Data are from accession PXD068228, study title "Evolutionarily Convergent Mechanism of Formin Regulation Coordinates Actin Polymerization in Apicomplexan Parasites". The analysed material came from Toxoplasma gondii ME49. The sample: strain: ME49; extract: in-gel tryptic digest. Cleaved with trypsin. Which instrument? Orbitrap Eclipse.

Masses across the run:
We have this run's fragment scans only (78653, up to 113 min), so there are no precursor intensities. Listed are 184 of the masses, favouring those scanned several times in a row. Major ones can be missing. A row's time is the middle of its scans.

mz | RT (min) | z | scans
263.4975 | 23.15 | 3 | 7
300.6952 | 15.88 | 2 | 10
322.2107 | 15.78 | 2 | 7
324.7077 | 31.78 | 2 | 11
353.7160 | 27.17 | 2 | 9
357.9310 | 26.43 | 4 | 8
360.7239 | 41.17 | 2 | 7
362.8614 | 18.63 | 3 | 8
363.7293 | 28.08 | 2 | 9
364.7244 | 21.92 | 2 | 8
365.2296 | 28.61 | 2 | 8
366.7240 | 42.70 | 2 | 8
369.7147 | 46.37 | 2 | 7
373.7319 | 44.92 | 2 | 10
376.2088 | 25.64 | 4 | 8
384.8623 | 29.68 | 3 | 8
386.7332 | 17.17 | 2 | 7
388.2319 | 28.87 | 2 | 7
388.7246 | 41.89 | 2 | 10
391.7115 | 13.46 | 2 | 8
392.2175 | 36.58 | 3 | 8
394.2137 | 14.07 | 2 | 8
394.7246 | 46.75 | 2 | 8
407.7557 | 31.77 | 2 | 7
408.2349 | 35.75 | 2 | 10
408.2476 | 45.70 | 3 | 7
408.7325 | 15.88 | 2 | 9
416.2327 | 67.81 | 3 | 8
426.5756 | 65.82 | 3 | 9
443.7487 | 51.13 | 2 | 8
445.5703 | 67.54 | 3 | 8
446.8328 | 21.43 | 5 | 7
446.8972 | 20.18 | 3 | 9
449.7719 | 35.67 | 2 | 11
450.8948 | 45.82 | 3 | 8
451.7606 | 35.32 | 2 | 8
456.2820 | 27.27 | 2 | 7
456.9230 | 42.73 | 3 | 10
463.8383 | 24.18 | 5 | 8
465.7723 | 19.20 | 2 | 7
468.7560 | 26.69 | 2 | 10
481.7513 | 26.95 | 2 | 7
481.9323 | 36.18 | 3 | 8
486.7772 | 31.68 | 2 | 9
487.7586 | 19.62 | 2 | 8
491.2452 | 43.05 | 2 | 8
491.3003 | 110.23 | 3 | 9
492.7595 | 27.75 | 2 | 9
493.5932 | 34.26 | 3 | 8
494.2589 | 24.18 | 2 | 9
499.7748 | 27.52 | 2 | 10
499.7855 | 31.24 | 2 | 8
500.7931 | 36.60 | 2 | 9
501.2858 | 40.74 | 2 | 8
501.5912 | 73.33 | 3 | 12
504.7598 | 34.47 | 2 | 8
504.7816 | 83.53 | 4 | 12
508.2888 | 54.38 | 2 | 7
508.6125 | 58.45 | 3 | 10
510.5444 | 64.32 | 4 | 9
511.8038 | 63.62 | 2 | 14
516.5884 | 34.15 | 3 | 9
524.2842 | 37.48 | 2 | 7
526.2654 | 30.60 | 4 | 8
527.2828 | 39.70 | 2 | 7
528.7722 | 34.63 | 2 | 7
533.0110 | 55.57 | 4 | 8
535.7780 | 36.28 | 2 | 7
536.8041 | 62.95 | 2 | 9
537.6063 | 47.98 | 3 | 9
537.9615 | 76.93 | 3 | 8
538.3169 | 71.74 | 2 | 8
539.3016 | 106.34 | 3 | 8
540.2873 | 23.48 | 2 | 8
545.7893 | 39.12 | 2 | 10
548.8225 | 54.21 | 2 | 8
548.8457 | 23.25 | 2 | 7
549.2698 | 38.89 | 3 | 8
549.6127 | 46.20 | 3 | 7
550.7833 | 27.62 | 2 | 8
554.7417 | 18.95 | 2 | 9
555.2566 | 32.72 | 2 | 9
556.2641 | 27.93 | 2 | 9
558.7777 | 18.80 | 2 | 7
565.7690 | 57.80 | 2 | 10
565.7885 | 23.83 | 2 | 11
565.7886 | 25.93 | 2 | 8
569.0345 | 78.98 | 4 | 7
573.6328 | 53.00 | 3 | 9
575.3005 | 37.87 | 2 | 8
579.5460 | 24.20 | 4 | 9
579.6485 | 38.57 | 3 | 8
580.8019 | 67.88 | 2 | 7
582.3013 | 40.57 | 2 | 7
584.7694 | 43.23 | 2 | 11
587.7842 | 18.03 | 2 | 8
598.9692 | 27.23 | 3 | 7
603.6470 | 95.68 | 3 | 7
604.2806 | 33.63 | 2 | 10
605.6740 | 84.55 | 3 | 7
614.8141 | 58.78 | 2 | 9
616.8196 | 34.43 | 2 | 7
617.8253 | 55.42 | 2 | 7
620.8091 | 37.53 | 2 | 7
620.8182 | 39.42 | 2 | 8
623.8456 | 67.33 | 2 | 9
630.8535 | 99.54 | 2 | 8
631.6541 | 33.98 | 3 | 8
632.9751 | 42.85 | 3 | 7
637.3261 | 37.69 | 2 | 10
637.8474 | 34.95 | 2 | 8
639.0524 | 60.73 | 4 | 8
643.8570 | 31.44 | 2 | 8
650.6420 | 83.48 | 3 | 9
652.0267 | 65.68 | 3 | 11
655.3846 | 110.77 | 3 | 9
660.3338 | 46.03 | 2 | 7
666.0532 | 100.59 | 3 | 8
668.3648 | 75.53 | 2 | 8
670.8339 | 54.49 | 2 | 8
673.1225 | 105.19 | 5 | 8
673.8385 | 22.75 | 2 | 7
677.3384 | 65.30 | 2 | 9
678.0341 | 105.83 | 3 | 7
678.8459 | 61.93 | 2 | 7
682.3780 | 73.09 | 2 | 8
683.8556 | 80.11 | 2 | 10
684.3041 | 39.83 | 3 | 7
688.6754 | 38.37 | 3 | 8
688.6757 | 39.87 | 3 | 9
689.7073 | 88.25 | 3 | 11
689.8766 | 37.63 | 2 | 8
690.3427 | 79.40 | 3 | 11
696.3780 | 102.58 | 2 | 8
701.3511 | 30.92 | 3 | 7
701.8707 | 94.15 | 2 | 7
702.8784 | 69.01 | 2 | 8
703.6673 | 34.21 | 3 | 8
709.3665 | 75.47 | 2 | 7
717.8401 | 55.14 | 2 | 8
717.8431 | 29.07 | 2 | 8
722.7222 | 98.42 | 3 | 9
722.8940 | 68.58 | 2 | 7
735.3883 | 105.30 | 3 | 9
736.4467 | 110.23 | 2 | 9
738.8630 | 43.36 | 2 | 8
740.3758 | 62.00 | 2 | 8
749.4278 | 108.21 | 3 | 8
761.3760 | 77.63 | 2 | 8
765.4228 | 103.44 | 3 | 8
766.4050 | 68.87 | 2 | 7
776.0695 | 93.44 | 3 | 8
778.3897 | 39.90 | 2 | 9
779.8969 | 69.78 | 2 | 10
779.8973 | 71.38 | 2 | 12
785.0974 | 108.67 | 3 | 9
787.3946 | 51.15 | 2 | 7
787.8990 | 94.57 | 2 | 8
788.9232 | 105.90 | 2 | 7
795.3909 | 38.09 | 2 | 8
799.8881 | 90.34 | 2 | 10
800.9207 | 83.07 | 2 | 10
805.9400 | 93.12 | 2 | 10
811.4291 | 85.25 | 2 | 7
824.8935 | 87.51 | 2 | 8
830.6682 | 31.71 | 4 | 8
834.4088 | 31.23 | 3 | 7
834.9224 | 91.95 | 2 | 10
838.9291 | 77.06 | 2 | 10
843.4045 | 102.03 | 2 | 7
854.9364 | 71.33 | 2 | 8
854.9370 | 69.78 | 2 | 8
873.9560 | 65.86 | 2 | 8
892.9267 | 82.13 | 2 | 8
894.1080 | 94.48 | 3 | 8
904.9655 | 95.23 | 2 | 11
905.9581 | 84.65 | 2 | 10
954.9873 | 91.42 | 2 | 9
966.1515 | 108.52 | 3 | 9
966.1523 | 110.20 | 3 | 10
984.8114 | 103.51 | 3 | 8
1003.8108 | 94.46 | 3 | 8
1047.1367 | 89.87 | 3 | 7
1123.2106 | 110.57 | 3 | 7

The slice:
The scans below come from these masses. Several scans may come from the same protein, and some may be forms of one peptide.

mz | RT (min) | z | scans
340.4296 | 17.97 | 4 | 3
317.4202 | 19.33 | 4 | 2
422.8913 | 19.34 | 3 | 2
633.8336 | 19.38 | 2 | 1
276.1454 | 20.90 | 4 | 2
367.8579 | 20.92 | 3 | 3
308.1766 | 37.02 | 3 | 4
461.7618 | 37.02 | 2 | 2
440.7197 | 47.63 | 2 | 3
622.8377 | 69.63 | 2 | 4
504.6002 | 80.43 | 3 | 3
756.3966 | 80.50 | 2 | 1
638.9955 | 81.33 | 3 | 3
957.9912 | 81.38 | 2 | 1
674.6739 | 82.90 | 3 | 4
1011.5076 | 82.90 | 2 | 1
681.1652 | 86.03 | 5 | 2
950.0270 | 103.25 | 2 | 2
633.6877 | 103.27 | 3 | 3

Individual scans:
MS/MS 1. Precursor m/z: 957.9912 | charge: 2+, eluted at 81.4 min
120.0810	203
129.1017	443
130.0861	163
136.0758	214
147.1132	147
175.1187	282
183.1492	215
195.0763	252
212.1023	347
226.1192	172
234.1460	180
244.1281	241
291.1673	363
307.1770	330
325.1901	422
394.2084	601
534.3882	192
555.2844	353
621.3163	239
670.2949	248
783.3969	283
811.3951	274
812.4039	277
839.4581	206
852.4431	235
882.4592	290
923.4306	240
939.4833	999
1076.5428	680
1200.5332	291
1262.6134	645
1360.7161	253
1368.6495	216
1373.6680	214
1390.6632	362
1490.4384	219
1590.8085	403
Peak labels: 147.1132 [y1 +K], 234.1460 [y2 +S], 291.1673 [y3 +G], 555.2844 [y5 +YT], 670.2949 [y6 +D], 783.3969 [y7 +L], 882.4592 [y8 +V], 939.4833 [y9 +G], 1076.5428 [y10 +H], 1262.6134 [y11 +W], 1390.6632 [y12 +Q], 1590.8085 [y14 +SI], 852.4431 [y15++ +L], 212.1023 [b2 +NP], 325.1901 [b3 +L], 1360.7161 [b12], 129.1017 [y1-H2O], 130.0861 [y1-NH3], 1373.6680 [y12-NH3], 195.0763 [b2-NH3], 307.1770 [b3-H2O], 394.2084 [b4-H2O], 136.0758 [immonium Y]
Candidate peptides: {"NPLSIQWHGVLDYTGSK": 0.99}
From: Rhoptry neck protein RON8 (RON8, S8F1T4)

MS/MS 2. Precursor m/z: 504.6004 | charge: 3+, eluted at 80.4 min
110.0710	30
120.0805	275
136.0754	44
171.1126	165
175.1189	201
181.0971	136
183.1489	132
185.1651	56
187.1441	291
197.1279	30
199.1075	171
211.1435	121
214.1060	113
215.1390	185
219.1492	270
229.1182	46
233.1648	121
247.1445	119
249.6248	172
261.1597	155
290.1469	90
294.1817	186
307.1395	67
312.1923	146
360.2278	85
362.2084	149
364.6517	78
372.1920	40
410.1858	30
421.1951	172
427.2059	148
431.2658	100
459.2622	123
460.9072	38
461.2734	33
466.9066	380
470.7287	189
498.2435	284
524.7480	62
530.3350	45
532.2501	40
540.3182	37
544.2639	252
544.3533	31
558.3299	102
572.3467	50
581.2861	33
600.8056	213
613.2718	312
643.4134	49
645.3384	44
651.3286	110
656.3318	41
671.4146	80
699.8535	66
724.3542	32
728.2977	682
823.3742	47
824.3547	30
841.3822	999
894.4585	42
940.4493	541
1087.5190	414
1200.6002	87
Peak labels: 175.1189 [y1 +R], 290.1469 [y2 +D], 427.2059 [y3 +H], 214.1060 [y3++], 498.2435 [y4 +A], 249.6248 [y4++], 613.2718 [y5 +D], 307.1395 [y5++], 728.2977 [y6 +D], 364.6517 [y6++], 841.3822 [y7 +L], 421.1951 [y7++], 940.4493 [y8 +V], 470.7287 [y8++], 1087.5190 [y9 +F], 544.2639 [y9++], 1200.6002 [y10 +L], 600.8056 [y10++], 651.3286 [y11++ +T], 699.8535 [y12++ +P], 466.9066 [y12+++], 211.1435 [b2 +LP], 312.1923 [b3 +T], 572.3467 [b5 +LF], 671.4146 [b6 +V], 823.3742 [y7-H2O], 824.3547 [y7-NH3], 294.1817 [b3-H2O], 183.1489 [a2], 544.3533 [a5], 171.1126 [internal-PT-CO], 181.0971 [internal-PT-H2O], 187.1441 [internal-TL-CO], 197.1279 [internal-TL-H2O], 199.1075 [internal-PT], 215.1390 [internal-TL], 219.1492 [internal-FV-CO], 229.1182 [internal-LD], 233.1648 [internal-LF-CO], 247.1445 [internal-FV], 261.1597 [internal-LF], 360.2278 [internal-LFV], 362.2084 [internal-TLF], 459.2622 [internal-PTLF], 461.2734 [internal-TLFV], 558.3299 [internal-PTLFV], 110.0710 [immonium H], 120.0805 [immonium F]
Candidate peptides: {"LPTLFVLDDAHDR": 0.99}
From: Rhoptry neck protein RON8 (RON8, S8F1T4)

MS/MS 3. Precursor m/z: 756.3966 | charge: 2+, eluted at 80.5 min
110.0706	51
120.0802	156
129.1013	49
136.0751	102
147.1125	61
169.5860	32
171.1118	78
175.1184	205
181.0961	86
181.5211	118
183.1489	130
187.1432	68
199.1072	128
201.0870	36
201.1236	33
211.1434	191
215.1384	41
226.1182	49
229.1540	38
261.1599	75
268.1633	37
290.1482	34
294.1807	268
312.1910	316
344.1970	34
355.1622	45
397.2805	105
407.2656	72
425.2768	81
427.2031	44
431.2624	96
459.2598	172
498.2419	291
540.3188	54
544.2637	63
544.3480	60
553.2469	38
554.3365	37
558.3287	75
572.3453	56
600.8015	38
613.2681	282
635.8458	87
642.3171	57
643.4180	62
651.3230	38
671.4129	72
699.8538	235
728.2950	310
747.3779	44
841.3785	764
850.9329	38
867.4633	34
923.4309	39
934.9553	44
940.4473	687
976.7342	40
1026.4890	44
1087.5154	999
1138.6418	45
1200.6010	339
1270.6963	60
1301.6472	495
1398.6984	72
Same neutral mass as scan 2, at another charge and at about the same time. The peaks in common include scan 2's y7, y8, y9, y9++, y10, y10++, y11++ and y12++.
Peak labels: 175.1184 [y1 +R], 290.1482 [y2 +D], 427.2031 [y3 +H], 498.2419 [y4 +A], 613.2681 [y5 +D], 728.2950 [y6 +D], 841.3785 [y7 +L], 940.4473 [y8 +V], 1087.5154 [y9 +F], 544.2637 [y9++], 1200.6010 [y10 +L], 600.8015 [y10++], 1301.6472 [y11 +T], 651.3230 [y11++], 1398.6984 [y12 +P], 699.8538 [y12++], 211.1434 [b2 +LP], 312.1910 [b3 +T], 425.2768 [b4 +L], 572.3453 [b5 +F], 671.4129 [b6 +V], 642.3171 [y11-H2O++], 294.1807 [b3-H2O], 407.2656 [b4-H2O], 554.3365 [b5-H2O], 183.1489 [a2], 397.2805 [a4], 544.3480 [a5], 643.4180 [a6], 171.1118 [internal-PT-CO], 181.0961 [internal-PT-H2O], 187.1432 [internal-TL-CO], 199.1072 [internal-PT], 215.1384 [internal-TL], 261.1599 [internal-LF], 459.2598 [internal-PTLF], 558.3287 [internal-PTLFV], 110.0706 [immonium H], 120.0802 [immonium F]
Candidate peptides: {"LPTLFVLDDAHDR": 0.99}
From: Rhoptry neck protein RON8 (RON8, S8F1T4)

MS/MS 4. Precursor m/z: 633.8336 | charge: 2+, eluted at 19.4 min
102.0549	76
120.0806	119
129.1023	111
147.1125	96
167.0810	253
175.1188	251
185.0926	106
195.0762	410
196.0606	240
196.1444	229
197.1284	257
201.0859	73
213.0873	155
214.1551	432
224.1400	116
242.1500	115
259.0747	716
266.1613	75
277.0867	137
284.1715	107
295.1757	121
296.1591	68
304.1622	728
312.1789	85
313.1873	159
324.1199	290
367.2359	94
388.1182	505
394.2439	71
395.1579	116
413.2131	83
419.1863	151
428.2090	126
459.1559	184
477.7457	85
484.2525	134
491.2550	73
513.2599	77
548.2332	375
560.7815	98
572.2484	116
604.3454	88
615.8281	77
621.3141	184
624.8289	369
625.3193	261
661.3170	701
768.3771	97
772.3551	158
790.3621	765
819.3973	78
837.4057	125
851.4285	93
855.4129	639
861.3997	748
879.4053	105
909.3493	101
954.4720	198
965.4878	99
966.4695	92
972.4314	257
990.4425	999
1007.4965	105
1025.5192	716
Peak labels: 147.1125 [y1 +K], 284.1715 [y2 +H], 413.2131 [y3 +E], 484.2525 [y4 +A], 621.3141 [y5 +H], 768.3771 [y6 +F], 855.4129 [y7 +S], 428.2090 [y7++], 954.4720 [y8 +V], 477.7457 [y8++], 1025.5192 [y9 +A], 513.2599 [y9++], 242.1500 [b2 +QI], 313.1873 [b3 +A], 560.7815 [b10++], 129.1023 [y1-H2O], 266.1613 [y2-H2O], 837.4057 [y7-H2O], 1007.4965 [y9-H2O], 224.1400 [b2-H2O], 295.1757 [b3-H2O], 296.1591 [b3-NH3], 394.2439 [b4-H2O], 965.4878 [b9-H2O], 966.4695 [b9-NH3], 214.1551 [a2], 624.8289 [prec-H2O++], 625.3193 [prec-NH3++], 102.0549 [immonium E], 120.0806 [immonium F]
Candidate peptides: {"QIAVSFHAEHK": 0.99}
From: Rhoptry neck protein RON8 (RON8, S8F1T4)

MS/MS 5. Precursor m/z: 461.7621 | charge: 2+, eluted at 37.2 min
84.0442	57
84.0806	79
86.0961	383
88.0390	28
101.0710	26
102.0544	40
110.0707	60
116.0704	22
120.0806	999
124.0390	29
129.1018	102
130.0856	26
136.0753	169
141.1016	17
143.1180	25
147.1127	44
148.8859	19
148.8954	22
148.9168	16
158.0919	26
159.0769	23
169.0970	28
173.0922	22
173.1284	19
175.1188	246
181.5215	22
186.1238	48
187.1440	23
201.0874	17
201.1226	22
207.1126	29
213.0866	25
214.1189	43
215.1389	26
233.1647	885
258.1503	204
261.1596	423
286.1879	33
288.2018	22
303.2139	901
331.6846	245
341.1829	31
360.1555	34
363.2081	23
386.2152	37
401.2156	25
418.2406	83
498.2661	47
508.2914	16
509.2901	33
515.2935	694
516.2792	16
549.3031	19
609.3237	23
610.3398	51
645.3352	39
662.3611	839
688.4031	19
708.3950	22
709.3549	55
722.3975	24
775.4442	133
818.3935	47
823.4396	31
Peak labels: 175.1188 [y1 +R], 303.2139 [y2 +K], 418.2406 [y3 +D], 515.2935 [y4 +P], 258.1503 [y4++], 662.3611 [y5 +F], 331.6846 [y5++], 775.4442 [y6 +L], 261.1596 [b2 +FL], 158.0919 [y1-NH3], 286.1879 [y2-NH3], 401.2156 [y3-NH3], 498.2661 [y4-NH3], 645.3352 [y5-NH3], 233.1647 [a2], 213.0866 [internal-PD], 341.1829 [internal-PDK], 360.1555 [internal-FPD], 84.0806 [immonium K-NH3], 86.0961 [immonium L/I], 88.0390 [immonium D], 120.0806 [immonium F]
Candidate peptides: {"FLFPDKR": 0.99}
From: Rhoptry neck protein RON8 (RON8, S8F1T4)

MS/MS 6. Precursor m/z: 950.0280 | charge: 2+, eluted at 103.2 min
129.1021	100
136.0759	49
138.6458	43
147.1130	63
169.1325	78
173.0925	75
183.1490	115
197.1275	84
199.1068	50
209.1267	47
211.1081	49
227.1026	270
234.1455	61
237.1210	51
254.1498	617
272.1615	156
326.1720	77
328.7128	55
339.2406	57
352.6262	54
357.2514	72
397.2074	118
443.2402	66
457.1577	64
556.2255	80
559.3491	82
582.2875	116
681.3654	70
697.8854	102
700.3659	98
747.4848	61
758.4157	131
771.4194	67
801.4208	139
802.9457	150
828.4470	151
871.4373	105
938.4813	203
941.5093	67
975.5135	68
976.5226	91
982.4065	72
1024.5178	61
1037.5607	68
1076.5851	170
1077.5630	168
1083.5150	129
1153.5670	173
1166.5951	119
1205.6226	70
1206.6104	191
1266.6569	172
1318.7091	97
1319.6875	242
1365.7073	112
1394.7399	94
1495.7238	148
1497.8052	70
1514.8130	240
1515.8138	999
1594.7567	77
Peak labels: 147.1130 [y1 +K], 559.3491 [y5], 771.4194 [y7 +PD], 828.4470 [y8 +G], 975.5135 [y9 +F], 1205.6226 [y11 +ET], 1318.7091 [y12 +I], 1514.8130 [y14 +PV], 173.0925 [b2 +AT], 272.1615 [b3 +V], 129.1021 [y1-H2O], 1497.8052 [y14-NH3], 254.1498 [b3-H2O], 941.5093 [prec-NH3++]
Candidate peptides: {"ATVIPVIETFGPDGELLK": 0.99}
From: Rhoptry neck protein RON8 (RON8, S8F1T4)

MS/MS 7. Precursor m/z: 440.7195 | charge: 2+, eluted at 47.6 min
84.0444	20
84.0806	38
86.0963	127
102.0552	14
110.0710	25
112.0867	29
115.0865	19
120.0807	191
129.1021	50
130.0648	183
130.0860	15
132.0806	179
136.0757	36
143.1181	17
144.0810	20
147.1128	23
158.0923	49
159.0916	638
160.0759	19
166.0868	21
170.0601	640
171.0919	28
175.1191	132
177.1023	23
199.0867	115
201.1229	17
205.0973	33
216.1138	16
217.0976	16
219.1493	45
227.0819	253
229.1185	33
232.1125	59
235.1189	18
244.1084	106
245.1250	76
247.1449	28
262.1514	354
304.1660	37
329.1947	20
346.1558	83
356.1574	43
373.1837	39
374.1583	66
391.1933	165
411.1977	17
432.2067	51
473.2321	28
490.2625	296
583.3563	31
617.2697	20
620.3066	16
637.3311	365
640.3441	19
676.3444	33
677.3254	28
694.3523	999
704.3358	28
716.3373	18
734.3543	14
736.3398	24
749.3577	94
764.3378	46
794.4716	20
Peak labels: 175.1191 [y1 +R], 262.1514 [y2 +S], 391.1933 [y3 +E], 490.2625 [y4 +V], 637.3311 [y5 +F], 694.3523 [y6 +G], 244.1084 [b2 +WG], 158.0923 [y1-NH3], 245.1250 [y2-NH3], 373.1837 [y3-H2O], 473.2321 [y4-NH3], 620.3066 [y5-NH3], 676.3444 [y6-H2O], 677.3254 [y6-NH3], 216.1138 [a2], 432.2067 [prec-NH3++], 177.1023 [internal-GF-CO], 201.1229 [internal-VE-CO], 205.0973 [internal-GF], 219.1493 [internal-FV-CO], 229.1185 [internal-VE], 247.1449 [internal-FV], 304.1660 [internal-GFV], 84.0444 [immonium E-H2O], 102.0552 [immonium E], 112.0867 [immonium R-NH3], 120.0807 [immonium F], 159.0916 [immonium W]
Candidate peptides: {"WGFVESR": 0.99}
From: Rhoptry neck protein RON8 (RON8, S8F1T4)

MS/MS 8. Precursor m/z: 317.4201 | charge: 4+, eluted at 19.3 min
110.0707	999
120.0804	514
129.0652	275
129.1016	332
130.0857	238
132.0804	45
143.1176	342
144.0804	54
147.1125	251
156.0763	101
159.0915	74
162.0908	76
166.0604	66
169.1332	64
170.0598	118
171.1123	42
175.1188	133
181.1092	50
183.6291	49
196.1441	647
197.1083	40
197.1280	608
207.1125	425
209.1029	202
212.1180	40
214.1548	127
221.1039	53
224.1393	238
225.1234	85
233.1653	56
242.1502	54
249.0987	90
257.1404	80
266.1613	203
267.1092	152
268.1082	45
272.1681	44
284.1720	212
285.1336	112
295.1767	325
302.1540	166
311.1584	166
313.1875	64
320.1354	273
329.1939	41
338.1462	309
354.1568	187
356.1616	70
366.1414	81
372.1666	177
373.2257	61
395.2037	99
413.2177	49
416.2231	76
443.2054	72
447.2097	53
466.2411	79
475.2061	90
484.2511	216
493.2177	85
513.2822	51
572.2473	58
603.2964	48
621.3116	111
Same neutral mass as scan 4, in a different charge state and at about the same time. Recurring here: scan 4's b2, b3, y1, y2, y3, y4 and y5.
Peak labels: 147.1125 [y1 +K], 284.1720 [y2 +H], 413.2177 [y3 +E], 207.1125 [y3++], 484.2511 [y4 +A], 162.0908 [y4+++], 621.3116 [y5 +H], 311.1584 [y5++], 242.1502 [b2 +QI], 313.1875 [b3 +A], 129.1016 [y1-H2O], 130.0857 [y1-NH3], 266.1613 [y2-H2O], 395.2037 [y3-H2O], 466.2411 [y4-H2O], 603.2964 [y5-H2O], 302.1540 [y5-H2O++], 224.1393 [b2-H2O], 225.1234 [b2-NH3], 295.1767 [b3-H2O], 214.1548 [a2], 143.1176 [internal-AV-CO], 171.1123 [internal-AV], 181.1092 [internal-HA-CO], 209.1029 [internal-HA], 249.0987 [internal-EH-H2O], 257.1404 [internal-FH-CO], 267.1092 [internal-EH], 285.1336 [internal-FH], 320.1354 [internal-HAE-H2O], 338.1462 [internal-HAE], 354.1568 [internal-SFH-H2O], 372.1666 [internal-SFH], 443.2054 [internal-SFHA], 475.2061 [internal-HAEH], 110.0707 [immonium H], 120.0804 [immonium F]
Candidate peptides: {"QIAVSFHAEHK": 0.99}
From: Rhoptry neck protein RON8 (RON8, S8F1T4)

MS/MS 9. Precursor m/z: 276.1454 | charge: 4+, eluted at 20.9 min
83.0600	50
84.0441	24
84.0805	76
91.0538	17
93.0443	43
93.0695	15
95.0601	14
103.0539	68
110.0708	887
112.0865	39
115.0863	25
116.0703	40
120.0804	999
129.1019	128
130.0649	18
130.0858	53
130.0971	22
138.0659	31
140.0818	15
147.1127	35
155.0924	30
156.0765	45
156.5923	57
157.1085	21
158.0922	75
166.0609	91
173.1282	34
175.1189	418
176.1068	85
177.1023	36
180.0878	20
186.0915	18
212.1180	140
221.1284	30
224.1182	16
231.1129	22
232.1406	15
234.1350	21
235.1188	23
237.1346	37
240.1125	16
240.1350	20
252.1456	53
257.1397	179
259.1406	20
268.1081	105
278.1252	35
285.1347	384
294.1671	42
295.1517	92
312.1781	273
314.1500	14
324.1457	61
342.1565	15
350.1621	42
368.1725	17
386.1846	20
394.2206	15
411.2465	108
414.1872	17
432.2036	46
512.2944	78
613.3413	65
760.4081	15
Peak labels: 175.1189 [y1 +R], 312.1781 [y2 +H], 156.5923 [y2++], 411.2465 [y3 +V], 512.2944 [y4 +T], 613.3413 [y5 +T], 760.4081 [y6 +F], 342.1565 [b3 +GFH], 157.1085 [y1-H2O], 158.0922 [y1-NH3], 294.1671 [y2-H2O], 295.1517 [y2-NH3], 394.2206 [y3-NH3], 324.1457 [b3-H2O], 177.1023 [a2], 237.1346 [internal-VH], 257.1397 [internal-FH-CO], 285.1347 [internal-FH], 368.1725 [internal-HFT-H2O], 386.1846 [internal-HFT], 432.2036 [internal-FHF], 110.0708 [immonium H], 112.0865 [immonium R-NH3], 120.0804 [immonium F]
Candidate peptides: {"GFHFTTVHR": 0.99}
From: Rhoptry neck protein RON8 (RON8, S8F1T4)

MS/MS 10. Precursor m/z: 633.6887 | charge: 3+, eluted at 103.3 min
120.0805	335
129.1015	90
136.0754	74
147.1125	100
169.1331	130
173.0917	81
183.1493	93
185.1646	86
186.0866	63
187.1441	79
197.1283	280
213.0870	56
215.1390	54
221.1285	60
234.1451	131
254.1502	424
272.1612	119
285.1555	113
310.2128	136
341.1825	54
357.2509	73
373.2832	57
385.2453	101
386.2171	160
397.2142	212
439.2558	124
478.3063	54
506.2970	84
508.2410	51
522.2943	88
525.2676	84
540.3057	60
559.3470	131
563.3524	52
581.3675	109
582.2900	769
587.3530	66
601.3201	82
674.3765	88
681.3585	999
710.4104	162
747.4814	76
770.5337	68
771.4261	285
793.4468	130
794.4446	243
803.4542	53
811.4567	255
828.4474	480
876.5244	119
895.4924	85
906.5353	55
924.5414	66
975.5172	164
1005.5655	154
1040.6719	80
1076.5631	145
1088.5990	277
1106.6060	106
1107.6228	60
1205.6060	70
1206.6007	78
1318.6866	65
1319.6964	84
Same neutral mass as scan 6, in a different charge state and at about the same time. The peaks in common include scan 6's b3, y1, y5, y7, y8, y9, y11 and y12.
Peak labels: 147.1125 [y1 +K], 373.2832 [y3 +LL], 187.1441 [y3++], 559.3470 [y5 +GE], 674.3765 [y6 +D], 771.4261 [y7 +P], 386.2171 [y7++], 828.4474 [y8 +G], 975.5172 [y9 +F], 1076.5631 [y10 +T], 1205.6060 [y11 +E], 1318.6866 [y12 +I], 173.0917 [b2 +AT], 272.1612 [b3 +V], 385.2453 [b4 +I], 581.3675 [b6 +PV], 924.5414 [b9 +IET], 129.1015 [y1-H2O], 254.1502 [b3-H2O], 563.3524 [b6-H2O], 906.5353 [b9-H2O], 357.2509 [a4], 310.2128 [internal-VIP], 439.2558 [internal-PVIE], 540.3057 [internal-PVIET], 120.0805 [immonium F], 1206.6007 [y11 M+1], 1319.6964 [y12 M+1]
Candidate peptides: {"ATVIPVIETFGPDGELLK": 0.99}
From: Rhoptry neck protein RON8 (RON8, S8F1T4)

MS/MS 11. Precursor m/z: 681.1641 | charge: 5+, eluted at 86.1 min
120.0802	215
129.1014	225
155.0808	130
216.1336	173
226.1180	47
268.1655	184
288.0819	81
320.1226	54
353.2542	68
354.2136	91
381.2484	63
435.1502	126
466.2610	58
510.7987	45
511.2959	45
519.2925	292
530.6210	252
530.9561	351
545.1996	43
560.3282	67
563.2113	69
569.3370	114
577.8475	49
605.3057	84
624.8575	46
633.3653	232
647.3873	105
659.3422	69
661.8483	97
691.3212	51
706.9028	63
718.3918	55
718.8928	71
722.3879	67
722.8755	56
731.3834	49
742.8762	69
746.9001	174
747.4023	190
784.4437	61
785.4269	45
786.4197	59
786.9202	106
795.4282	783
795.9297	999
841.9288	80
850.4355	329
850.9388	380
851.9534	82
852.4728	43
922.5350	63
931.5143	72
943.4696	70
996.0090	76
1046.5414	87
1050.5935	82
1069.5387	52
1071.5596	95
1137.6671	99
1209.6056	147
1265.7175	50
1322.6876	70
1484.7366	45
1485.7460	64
Peak labels: 519.2925 [y4], 647.3873 [y5 +K], 784.4437 [y6 +H], 931.5143 [y7 +F], 466.2610 [y7++], 1046.5414 [y8 +D], 1209.6056 [y9 +Y], 605.3057 [y9++], 1322.6876 [y10 +L], 661.8483 [y10++], 718.3918 [y11++ +L], 746.9001 [y12++ +G], 795.4282 [y13++ +P], 530.6210 [y13+++], 216.1336 [b2 +SK], 569.3370 [b5 +PQK], 1137.6671 [b11], 1265.7175 [b12 +Q], 633.3653 [b12++], 706.9028 [b13++ +F], 850.4355 [b16++ +GDD], 129.1014 [y1-H2O], 786.4197 [y13-H2O++], 786.9202 [y13-NH3++], 510.7987 [b10-H2O++], 560.3282 [b11-H2O++], 841.9288 [b16-NH3++], 155.0808 [internal-PG], 226.1180 [internal-PQ], 268.1655 [internal-LPG], 288.0819 [internal-GDD], 320.1226 [internal-FGD], 354.2136 [internal-KPQ], 381.2484 [internal-LPGL], 435.1502 [internal-FGDD], 659.3422 [internal-PGLLYD], 120.0802 [immonium F], 511.2959 [b10-H2O++ M+1], 530.9561 [y13+++ M+1], 718.8928 [y11++ M+1], 747.4023 [y12++ M+1], 795.9297 [y13++ M+1], 850.9388 [b16++ M+1]
Candidate peptides: {"SKPQKPVTATVQFGDDLPGLLYDFHKPFQK": 0.99}
From: Rhoptry neck protein RON8 (RON8, S8F1T4)

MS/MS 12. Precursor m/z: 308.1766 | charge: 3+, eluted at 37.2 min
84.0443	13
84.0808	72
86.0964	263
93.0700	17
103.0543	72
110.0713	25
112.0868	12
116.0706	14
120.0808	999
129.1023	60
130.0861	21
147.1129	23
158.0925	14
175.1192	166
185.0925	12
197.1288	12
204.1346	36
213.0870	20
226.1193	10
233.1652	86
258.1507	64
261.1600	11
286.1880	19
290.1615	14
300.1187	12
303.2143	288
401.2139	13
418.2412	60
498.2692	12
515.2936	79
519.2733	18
The same neutral mass as scan 5, in a different charge state and at about the same time. Shared peaks include that scan's b2, y1, y2, y3, y4 and y4++.
Peak labels: 175.1192 [y1 +R], 303.2143 [y2 +K], 418.2412 [y3 +D], 515.2936 [y4 +P], 258.1507 [y4++], 261.1600 [b2 +FL], 158.0925 [y1-NH3], 286.1880 [y2-NH3], 401.2139 [y3-NH3], 498.2692 [y4-NH3], 233.1652 [a2], 185.0925 [internal-PD-CO], 213.0870 [internal-PD], 84.0808 [immonium K-NH3], 86.0964 [immonium L/I], 112.0868 [immonium R-NH3], 120.0808 [immonium F]
Candidate peptides: {"FLFPDKR": 0.99}
From: Rhoptry neck protein RON8 (RON8, S8F1T4)

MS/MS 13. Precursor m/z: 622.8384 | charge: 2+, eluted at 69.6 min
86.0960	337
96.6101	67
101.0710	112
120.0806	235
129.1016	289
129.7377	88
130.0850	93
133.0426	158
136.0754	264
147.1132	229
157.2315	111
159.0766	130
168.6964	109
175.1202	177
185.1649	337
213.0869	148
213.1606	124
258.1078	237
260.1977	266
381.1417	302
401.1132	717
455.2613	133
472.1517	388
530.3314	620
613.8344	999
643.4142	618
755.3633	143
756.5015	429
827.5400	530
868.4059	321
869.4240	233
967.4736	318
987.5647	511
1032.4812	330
Peak labels: 147.1132 [y1 +K], 260.1977 [y2 +L], 530.3314 [y5 +GNV], 643.4142 [y6 +L], 756.5015 [y7 +L], 827.5400 [y8 +A], 987.5647 [y9 +C(+57.02)], 258.1078 [b2 +QE], 129.1016 [y1-H2O], 130.0850 [y1-NH3], 401.1132 [b3-NH3], 472.1517 [b4-NH3], 868.4059 [b8-H2O], 967.4736 [b9-H2O], 101.0710 [a1], 613.8344 [prec-H2O++], 185.1649 [internal-VL-CO], 213.1606 [internal-VL], 86.0960 [immonium L/I], 133.0426 [immonium C(cam)]
Candidate peptides: {"QEC(+57.02)ALLGNVLK": 0.99}
From: Rhoptry neck protein RON8 (RON8, S8F1T4)

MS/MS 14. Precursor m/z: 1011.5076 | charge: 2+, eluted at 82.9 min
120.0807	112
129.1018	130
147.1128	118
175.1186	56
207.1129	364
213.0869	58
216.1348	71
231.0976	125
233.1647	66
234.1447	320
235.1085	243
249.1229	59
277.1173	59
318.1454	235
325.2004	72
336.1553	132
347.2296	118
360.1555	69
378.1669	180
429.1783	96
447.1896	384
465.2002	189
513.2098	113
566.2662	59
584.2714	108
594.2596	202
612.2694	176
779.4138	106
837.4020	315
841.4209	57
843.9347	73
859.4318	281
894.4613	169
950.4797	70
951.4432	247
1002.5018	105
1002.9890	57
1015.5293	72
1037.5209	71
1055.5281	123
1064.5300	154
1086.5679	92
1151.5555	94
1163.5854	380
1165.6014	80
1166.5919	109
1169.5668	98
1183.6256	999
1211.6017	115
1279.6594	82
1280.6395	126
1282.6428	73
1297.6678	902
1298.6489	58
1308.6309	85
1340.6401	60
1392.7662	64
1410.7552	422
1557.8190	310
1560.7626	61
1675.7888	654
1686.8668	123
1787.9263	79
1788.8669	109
Peak labels: 147.1128 [y1 +K], 234.1447 [y2 +S], 347.2296 [y3 +I], 859.4318 [y7], 1015.5293 [y8 +R], 1086.5679 [y9 +A], 1183.6256 [y10 +P], 1297.6678 [y11 +N], 1410.7552 [y12 +I], 1557.8190 [y13 +F], 779.4138 [y13++], 1686.8668 [y14 +E], 843.9347 [y14++], 1787.9263 [y15 +T], 894.4613 [y15++], 235.1085 [b2 +SF], 336.1553 [b3 +T], 465.2002 [b4 +E], 612.2694 [b5 +F], 1163.5854 [b10], 1560.7626 [b13 +PWN], 1675.7888 [b14 +D], 1788.8669 [b15 +I], 129.1018 [y1-H2O], 216.1348 [y2-H2O], 841.4209 [y7-H2O], 1165.6014 [y10-H2O], 1166.5919 [y10-NH3], 1279.6594 [y11-H2O], 1280.6395 [y11-NH3], 318.1454 [b3-H2O], 447.1896 [b4-H2O], 594.2596 [b5-H2O], 207.1129 [a2], 584.2714 [a5], 1002.5018 [prec-H2O++], 1002.9890 [prec-NH3++], 213.0869 [internal-TE-H2O], 231.0976 [internal-TE], 249.1229 [internal-FT], 277.1173 [internal-EF], 325.2004 [internal-PAR], 360.1555 [internal-FTE-H2O], 378.1669 [internal-FTE], 513.2098 [internal-PWND], 120.0807 [immonium F]
Candidate peptides: {"SFTEFINPARPWNDISK": 0.99}
From: Rhoptry neck protein RON8 (RON8, S8F1T4)

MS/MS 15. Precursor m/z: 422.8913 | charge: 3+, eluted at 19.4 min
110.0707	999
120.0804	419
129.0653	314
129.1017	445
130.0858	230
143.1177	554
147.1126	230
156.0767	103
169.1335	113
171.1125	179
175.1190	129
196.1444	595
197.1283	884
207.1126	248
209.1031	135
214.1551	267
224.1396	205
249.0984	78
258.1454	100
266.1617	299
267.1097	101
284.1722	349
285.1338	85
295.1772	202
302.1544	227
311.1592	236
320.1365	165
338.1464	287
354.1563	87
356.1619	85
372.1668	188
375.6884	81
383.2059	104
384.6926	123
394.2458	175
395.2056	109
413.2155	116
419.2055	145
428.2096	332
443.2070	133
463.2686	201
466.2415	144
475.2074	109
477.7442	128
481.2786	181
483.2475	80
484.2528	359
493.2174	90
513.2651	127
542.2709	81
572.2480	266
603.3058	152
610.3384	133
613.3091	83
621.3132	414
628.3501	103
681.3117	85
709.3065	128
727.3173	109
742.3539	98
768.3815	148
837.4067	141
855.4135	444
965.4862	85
Same neutral mass as scan 4, in a different charge state and at about the same time. The peaks in common include scan 4's y3, y4, y5, y6, y7, y7++, y8++ and y9++.
Peak labels: 147.1126 [y1 +K], 284.1722 [y2 +H], 413.2155 [y3 +E], 207.1126 [y3++], 484.2528 [y4 +A], 621.3132 [y5 +H], 311.1592 [y5++], 768.3815 [y6 +F], 384.6926 [y6++], 855.4135 [y7 +S], 428.2096 [y7++], 477.7442 [y8++ +V], 513.2651 [y9++ +A], 129.1017 [y1-H2O], 130.0858 [y1-NH3], 266.1617 [y2-H2O], 395.2056 [y3-H2O], 466.2415 [y4-H2O], 603.3058 [y5-H2O], 302.1544 [y5-H2O++], 375.6884 [y6-H2O++], 837.4067 [y7-H2O], 419.2055 [y7-H2O++], 224.1396 [b2-H2O], 295.1772 [b3-H2O], 394.2458 [b4-H2O], 481.2786 [b5-H2O], 628.3501 [b6-H2O], 383.2059 [b7-H2O++], 965.4862 [b9-H2O], 483.2475 [b9-H2O++], 214.1551 [a2], 143.1177 [internal-AV-CO], 171.1125 [internal-AV], 209.1031 [internal-HA], 249.0984 [internal-EH-H2O], 258.1454 [internal-AVS], 267.1097 [internal-EH], 285.1338 [internal-FH], 320.1365 [internal-HAE-H2O], 338.1464 [internal-HAE], 354.1563 [internal-SFH-H2O], 372.1668 [internal-SFH], 443.2070 [internal-SFHA], 475.2074 [internal-HAEH], 110.0707 [immonium H], 120.0804 [immonium F]
Candidate peptides: {"QIAVSFHAEHK": 0.99}
From: Rhoptry neck protein RON8 (RON8, S8F1T4)

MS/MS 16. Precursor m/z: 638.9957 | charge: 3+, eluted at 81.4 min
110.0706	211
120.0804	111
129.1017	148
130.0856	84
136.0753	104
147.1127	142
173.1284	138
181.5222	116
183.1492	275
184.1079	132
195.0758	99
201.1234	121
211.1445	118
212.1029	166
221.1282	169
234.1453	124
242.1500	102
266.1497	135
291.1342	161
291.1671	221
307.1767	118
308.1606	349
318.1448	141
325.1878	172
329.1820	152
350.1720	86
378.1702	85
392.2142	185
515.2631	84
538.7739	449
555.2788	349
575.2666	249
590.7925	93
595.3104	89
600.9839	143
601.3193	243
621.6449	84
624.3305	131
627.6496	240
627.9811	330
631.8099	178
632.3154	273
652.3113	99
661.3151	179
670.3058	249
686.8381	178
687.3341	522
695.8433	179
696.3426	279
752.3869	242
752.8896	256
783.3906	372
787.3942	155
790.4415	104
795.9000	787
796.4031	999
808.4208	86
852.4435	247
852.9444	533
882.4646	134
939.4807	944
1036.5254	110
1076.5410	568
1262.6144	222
The same neutral mass as scan 1, in a different charge state and at about the same time. Shared peaks include scan 1's y5, y6, y7, y8, y9, y10, y11 and y15++.
Peak labels: 147.1127 [y1 +K], 234.1453 [y2 +S], 291.1671 [y3 +G], 392.2142 [y4 +T], 555.2788 [y5 +Y], 670.3058 [y6 +D], 783.3906 [y7 +L], 882.4646 [y8 +V], 939.4807 [y9 +G], 1076.5410 [y10 +H], 538.7739 [y10++], 1262.6144 [y11 +W], 631.8099 [y11++], 695.8433 [y12++ +Q], 752.3869 [y13++ +I], 795.9000 [y14++ +S], 852.4435 [y15++ +L], 600.9839 [y16+++ +P], 212.1029 [b2 +NP], 325.1878 [b3 +L], 129.1017 [y1-H2O], 130.0856 [y1-NH3], 686.8381 [y12-H2O++], 687.3341 [y12-NH3++], 787.3942 [y14-NH3++], 195.0758 [b2-NH3], 307.1767 [b3-H2O], 308.1606 [b3-NH3], 184.1079 [a2], 173.1284 [internal-LS-CO], 183.1492 [internal-PL-CO], 201.1234 [internal-LS], 211.1445 [internal-PL], 242.1500 [internal-IQ], 329.1820 [internal-SIQ], 515.2631 [internal-SIQW], 110.0706 [immonium H], 136.0753 [immonium Y], 601.3193 [y16+++ M+1], 632.3154 [y11++ M+1], 696.3426 [y12++ M+1], 752.8896 [y13++ M+1], 796.4031 [y14++ M+1]
Candidate peptides: {"NPLSIQWHGVLDYTGSK": 0.99}
From: Rhoptry neck protein RON8 (RON8, S8F1T4)

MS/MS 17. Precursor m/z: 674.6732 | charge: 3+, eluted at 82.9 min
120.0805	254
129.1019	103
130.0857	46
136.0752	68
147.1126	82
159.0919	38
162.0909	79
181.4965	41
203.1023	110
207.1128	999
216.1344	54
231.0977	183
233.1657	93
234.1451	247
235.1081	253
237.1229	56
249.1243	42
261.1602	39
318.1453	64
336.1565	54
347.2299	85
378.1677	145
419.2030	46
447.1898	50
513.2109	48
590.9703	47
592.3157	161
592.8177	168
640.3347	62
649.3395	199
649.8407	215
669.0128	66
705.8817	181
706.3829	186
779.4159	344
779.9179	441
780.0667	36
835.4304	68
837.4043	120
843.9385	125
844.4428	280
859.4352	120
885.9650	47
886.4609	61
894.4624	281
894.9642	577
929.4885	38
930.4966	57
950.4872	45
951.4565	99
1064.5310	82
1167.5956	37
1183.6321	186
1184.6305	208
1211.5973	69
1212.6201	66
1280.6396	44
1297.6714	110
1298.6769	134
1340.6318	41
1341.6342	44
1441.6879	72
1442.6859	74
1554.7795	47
The same neutral mass as scan 14, in a different charge state and at about the same time. The peaks in common include scan 14's y2, y3, y7, y10, y11, y13++, y14++ and y15++.
Peak labels: 147.1126 [y1 +K], 234.1451 [y2 +S], 347.2299 [y3 +I], 859.4352 [y7], 1183.6321 [y10 +PAR], 592.3157 [y10++], 1297.6714 [y11 +N], 649.3395 [y11++], 705.8817 [y12++ +I], 779.4159 [y13++ +F], 843.9385 [y14++ +E], 894.4624 [y15++ +T], 235.1081 [b2 +SF], 336.1565 [b3 +T], 129.1019 [y1-H2O], 130.0857 [y1-NH3], 216.1344 [y2-H2O], 1280.6396 [y11-NH3], 640.3347 [y11-H2O++], 835.4304 [y14-NH3++], 318.1453 [b3-H2O], 447.1898 [b4-H2O], 207.1128 [a2], 203.1023 [internal-TE-CO], 231.0977 [internal-TE], 233.1657 [internal-FI-CO], 249.1243 [internal-FT], 261.1602 [internal-FI], 378.1677 [internal-FTE], 513.2109 [internal-PWND], 120.0805 [immonium F], 159.0919 [immonium W], 592.8177 [y10++ M+1], 649.8407 [y11++ M+1], 706.3829 [y12++ M+1], 779.9179 [y13++ M+1], 894.9642 [y15++ M+1], 1184.6305 [y10 M+1], 1298.6769 [y11 M+1]
Candidate peptides: {"SFTEFINPARPWNDISK": 0.99}
From: Rhoptry neck protein RON8 (RON8, S8F1T4)

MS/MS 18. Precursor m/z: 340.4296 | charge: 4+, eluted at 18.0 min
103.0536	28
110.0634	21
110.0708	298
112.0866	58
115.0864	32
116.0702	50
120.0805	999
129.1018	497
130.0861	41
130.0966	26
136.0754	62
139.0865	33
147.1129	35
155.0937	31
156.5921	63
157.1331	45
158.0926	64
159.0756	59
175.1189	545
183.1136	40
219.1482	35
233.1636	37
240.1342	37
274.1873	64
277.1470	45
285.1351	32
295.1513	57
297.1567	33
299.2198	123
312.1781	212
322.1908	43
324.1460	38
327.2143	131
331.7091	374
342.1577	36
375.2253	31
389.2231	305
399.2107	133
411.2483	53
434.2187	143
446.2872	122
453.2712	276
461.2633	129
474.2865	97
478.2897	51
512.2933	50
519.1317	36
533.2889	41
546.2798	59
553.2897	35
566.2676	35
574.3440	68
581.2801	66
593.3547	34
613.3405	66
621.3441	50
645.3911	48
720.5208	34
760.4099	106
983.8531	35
Compared with scan 9, the neutral mass is about 257.14 Da heavier. Shared peaks include scan 9's y1, y2, y2++, y3, y4, y5 and y6.
Peak labels: 175.1189 [y1 +R], 312.1781 [y2 +H], 156.5921 [y2++], 411.2483 [y3 +V], 512.2933 [y4 +T], 613.3405 [y5 +T], 760.4099 [y6 +F], 158.0926 [y1-NH3], 295.1513 [y2-NH3], 240.1342 [b2-H2O], 297.1567 [b3-H2O], 581.2801 [b5-H2O], 285.1351 [internal-FH], 342.1577 [internal-GFH], 110.0708 [immonium H], 112.0866 [immonium R-NH3], 120.0805 [immonium F]
Candidate peptides: {"EKGFHFTTVHR": 0.99}
From: Rhoptry neck protein RON8 (RON8, S8F1T4)

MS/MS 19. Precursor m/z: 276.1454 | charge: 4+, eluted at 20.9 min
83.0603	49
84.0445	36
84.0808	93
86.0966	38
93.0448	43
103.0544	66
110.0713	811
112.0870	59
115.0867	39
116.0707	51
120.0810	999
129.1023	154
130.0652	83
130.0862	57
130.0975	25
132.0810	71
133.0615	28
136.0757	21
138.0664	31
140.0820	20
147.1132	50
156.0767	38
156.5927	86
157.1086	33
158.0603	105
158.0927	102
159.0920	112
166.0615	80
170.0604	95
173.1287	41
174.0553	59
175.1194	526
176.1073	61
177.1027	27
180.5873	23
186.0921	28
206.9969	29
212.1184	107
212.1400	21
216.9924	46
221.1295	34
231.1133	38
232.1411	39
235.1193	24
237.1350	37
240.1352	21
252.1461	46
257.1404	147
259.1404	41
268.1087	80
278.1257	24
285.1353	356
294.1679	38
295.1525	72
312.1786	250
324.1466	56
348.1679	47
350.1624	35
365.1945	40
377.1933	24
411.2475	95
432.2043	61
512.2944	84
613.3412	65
Same precursor as scan 9 and at about the same time. Recurring here: that scan's y1, y2, y2++, y3, y4 and y5.
Peak labels: 175.1194 [y1 +R], 312.1786 [y2 +H], 156.5927 [y2++], 411.2475 [y3 +V], 512.2944 [y4 +T], 613.3412 [y5 +T], 157.1086 [y1-H2O], 158.0927 [y1-NH3], 294.1679 [y2-H2O], 295.1525 [y2-NH3], 324.1466 [b3-H2O], 177.1027 [a2], 237.1350 [internal-VH], 257.1404 [internal-FH-CO], 285.1353 [internal-FH], 432.2043 [internal-FHF], 110.0713 [immonium H], 112.0870 [immonium R-NH3], 120.0810 [immonium F]
Candidate peptides: {"GFHFTTVHR": 0.99}
From: Rhoptry neck protein RON8 (RON8, S8F1T4)

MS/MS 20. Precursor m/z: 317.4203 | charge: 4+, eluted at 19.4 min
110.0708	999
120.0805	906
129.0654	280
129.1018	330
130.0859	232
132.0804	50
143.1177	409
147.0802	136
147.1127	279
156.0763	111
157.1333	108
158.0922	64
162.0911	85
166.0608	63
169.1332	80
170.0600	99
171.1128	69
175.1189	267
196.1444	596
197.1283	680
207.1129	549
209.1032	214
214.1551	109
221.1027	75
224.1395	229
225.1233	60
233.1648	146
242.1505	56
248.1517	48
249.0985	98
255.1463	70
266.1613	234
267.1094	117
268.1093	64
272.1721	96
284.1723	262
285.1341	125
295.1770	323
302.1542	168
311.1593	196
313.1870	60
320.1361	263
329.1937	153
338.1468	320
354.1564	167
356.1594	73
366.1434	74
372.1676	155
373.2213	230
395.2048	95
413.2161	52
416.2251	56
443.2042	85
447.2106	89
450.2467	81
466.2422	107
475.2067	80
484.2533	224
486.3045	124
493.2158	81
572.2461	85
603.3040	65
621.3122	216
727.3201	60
The same neutral mass as scan 15, at another charge and at about the same time. Recurring here: scan 15's y1, y2, y3, y3++, y4, y5 and y5++.
Peak labels: 147.1127 [y1 +K], 284.1723 [y2 +H], 413.2161 [y3 +E], 207.1129 [y3++], 484.2533 [y4 +A], 162.0911 [y4+++], 621.3122 [y5 +H], 311.1593 [y5++], 242.1505 [b2 +QI], 313.1870 [b3 +A], 129.1018 [y1-H2O], 130.0859 [y1-NH3], 266.1613 [y2-H2O], 395.2048 [y3-H2O], 466.2422 [y4-H2O], 603.3040 [y5-H2O], 302.1542 [y5-H2O++], 224.1395 [b2-H2O], 225.1233 [b2-NH3], 295.1770 [b3-H2O], 214.1551 [a2], 143.1177 [internal-AV-CO], 171.1128 [internal-AV], 209.1032 [internal-HA], 249.0985 [internal-EH-H2O], 267.1094 [internal-EH], 285.1341 [internal-FH], 320.1361 [internal-HAE-H2O], 338.1468 [internal-HAE], 354.1564 [internal-SFH-H2O], 372.1676 [internal-SFH], 443.2042 [internal-SFHA], 475.2067 [internal-HAEH], 110.0708 [immonium H], 120.0805 [immonium F]
Candidate peptides: {"QIAVSFHAEHK": 0.99}
From: Rhoptry neck protein RON8 (RON8, S8F1T4)

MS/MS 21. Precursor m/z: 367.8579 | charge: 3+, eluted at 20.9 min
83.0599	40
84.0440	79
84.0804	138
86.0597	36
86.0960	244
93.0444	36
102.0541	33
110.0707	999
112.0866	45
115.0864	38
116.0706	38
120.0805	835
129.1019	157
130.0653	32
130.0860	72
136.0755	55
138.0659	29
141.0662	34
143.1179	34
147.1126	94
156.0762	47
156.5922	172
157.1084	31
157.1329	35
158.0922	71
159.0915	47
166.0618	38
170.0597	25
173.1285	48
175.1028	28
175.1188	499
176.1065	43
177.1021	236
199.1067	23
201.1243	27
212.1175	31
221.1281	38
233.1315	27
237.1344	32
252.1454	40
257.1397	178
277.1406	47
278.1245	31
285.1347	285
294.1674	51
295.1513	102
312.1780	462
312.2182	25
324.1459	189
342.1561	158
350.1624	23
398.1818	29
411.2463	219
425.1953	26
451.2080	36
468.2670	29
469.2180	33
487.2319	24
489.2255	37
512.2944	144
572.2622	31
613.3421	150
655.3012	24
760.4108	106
The same neutral mass as scan 9, in a different charge state and at about the same time. Recurring here: that scan's b3, y1, y2, y2++, y3, y4, y5 and y6.
Peak labels: 175.1188 [y1 +R], 312.1780 [y2 +H], 156.5922 [y2++], 411.2463 [y3 +V], 512.2944 [y4 +T], 613.3421 [y5 +T], 760.4108 [y6 +F], 342.1561 [b3 +GFH], 489.2255 [b4 +F], 157.1084 [y1-H2O], 158.0922 [y1-NH3], 294.1674 [y2-H2O], 295.1513 [y2-NH3], 324.1459 [b3-H2O], 572.2622 [b5-H2O], 177.1021 [a2], 173.1285 [internal-TV-CO], 201.1243 [internal-TV], 237.1344 [internal-VH], 257.1397 [internal-FH-CO], 285.1347 [internal-FH], 487.2319 [internal-HFTT], 110.0707 [immonium H], 112.0866 [immonium R-NH3], 120.0805 [immonium F]
Candidate peptides: {"GFHFTTVHR": 0.99}
From: Rhoptry neck protein RON8 (RON8, S8F1T4)

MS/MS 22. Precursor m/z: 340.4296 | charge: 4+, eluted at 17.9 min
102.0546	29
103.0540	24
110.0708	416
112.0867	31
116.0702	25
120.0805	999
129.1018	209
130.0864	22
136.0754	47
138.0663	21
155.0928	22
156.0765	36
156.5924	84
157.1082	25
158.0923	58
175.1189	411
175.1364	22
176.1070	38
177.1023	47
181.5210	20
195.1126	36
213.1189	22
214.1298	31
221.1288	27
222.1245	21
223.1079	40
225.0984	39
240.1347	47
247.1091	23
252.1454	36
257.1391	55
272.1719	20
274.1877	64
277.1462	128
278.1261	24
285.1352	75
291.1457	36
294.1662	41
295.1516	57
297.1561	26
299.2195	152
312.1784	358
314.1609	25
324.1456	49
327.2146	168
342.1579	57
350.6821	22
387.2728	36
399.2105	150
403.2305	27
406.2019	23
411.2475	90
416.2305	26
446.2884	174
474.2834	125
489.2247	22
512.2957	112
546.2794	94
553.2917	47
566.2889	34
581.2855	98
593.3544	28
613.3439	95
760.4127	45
Same precursor as scan 18 and at about the same time. Recurring here: scan 18's y1, y2, y2++, y3, y4, y5 and y6.
Peak labels: 175.1189 [y1 +R], 312.1784 [y2 +H], 156.5924 [y2++], 411.2475 [y3 +V], 512.2957 [y4 +T], 613.3439 [y5 +T], 760.4127 [y6 +F], 157.1082 [y1-H2O], 158.0923 [y1-NH3], 294.1662 [y2-H2O], 295.1516 [y2-NH3], 240.1347 [b2-H2O], 297.1561 [b3-H2O], 223.1079 [b4-NH3++], 581.2855 [b5-H2O], 291.1457 [b5-H2O++], 102.0546 [a1], 257.1391 [internal-FH-CO], 285.1352 [internal-FH], 342.1579 [internal-GFH], 489.2247 [internal-GFHF], 110.0708 [immonium H], 112.0867 [immonium R-NH3], 120.0805 [immonium F]
Candidate peptides: {"EKGFHFTTVHR": 0.99}
From: Rhoptry neck protein RON8 (RON8, S8F1T4)

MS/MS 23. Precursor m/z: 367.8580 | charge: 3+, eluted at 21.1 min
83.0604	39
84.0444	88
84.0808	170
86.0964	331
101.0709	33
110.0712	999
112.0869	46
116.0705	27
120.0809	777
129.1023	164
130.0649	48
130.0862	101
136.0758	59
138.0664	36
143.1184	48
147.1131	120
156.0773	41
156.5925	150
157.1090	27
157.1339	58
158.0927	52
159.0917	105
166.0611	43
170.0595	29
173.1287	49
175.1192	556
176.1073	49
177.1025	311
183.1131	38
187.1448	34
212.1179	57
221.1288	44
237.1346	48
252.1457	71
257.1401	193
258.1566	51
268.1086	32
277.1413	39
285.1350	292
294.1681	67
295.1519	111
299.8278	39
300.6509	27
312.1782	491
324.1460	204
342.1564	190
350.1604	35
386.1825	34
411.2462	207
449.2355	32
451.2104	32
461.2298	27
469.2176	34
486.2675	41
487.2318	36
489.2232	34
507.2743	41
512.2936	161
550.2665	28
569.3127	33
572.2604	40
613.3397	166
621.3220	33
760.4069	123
Same precursor as scan 21 and at about the same time. The peaks in common include scan 21's b4, y1, y2, y2++, y3, y4, y5 and y6.
Peak labels: 175.1192 [y1 +R], 312.1782 [y2 +H], 156.5925 [y2++], 411.2462 [y3 +V], 512.2936 [y4 +T], 613.3397 [y5 +T], 760.4069 [y6 +F], 449.2355 [y7++ +H], 299.8278 [y7+++], 342.1564 [b3 +GFH], 489.2232 [b4 +F], 157.1090 [y1-H2O], 158.0927 [y1-NH3], 294.1681 [y2-H2O], 295.1519 [y2-NH3], 324.1460 [b3-H2O], 572.2604 [b5-H2O], 177.1025 [a2], 461.2298 [a4], 237.1346 [internal-VH], 257.1401 [internal-FH-CO], 285.1350 [internal-FH], 386.1825 [internal-HFT], 487.2318 [internal-HFTT], 110.0712 [immonium H], 112.0869 [immonium R-NH3], 120.0809 [immonium F]
Candidate peptides: {"GFHFTTVHR": 0.99}
From: Rhoptry neck protein RON8 (RON8, S8F1T4)

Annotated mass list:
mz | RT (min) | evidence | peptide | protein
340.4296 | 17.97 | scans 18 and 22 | EKGFHFTTVHR | RON8
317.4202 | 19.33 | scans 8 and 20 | QIAVSFHAEHK | RON8
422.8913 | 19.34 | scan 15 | QIAVSFHAEHK | RON8
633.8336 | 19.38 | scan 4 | QIAVSFHAEHK | RON8
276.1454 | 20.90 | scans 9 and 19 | GFHFTTVHR | RON8
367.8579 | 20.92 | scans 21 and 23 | GFHFTTVHR | RON8
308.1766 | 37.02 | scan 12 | FLFPDKR | RON8
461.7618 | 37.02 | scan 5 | FLFPDKR | RON8
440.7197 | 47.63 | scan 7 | WGFVESR | RON8
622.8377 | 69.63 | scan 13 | QEC(+57.02)ALLGNVLK | RON8
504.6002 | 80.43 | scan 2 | LPTLFVLDDAHDR | RON8
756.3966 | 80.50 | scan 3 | LPTLFVLDDAHDR | RON8
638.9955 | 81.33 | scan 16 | NPLSIQWHGVLDYTGSK | RON8
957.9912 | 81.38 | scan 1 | NPLSIQWHGVLDYTGSK | RON8
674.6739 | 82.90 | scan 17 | SFTEFINPARPWNDISK | RON8
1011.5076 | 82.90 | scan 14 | SFTEFINPARPWNDISK | RON8
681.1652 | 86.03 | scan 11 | SKPQKPVTATVQFGDDLPGLLYDFHKPFQK | RON8
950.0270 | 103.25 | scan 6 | ATVIPVIETFGPDGELLK | RON8
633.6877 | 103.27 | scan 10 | ATVIPVIETFGPDGELLK | RON8

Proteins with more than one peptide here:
- Scans 1, 2, 3, 4, 5, 6, 7, 8, 9, 10, 11, 12, 13, 14, 15, 16, 17, 18, 19, 20, 21, 22 and 23: 11 peptides of Rhoptry neck protein RON8 (RON8, S8F1T4). These scans cover residues 461-484, 558-570, 612-657 and 665-723 of its 2980 residues.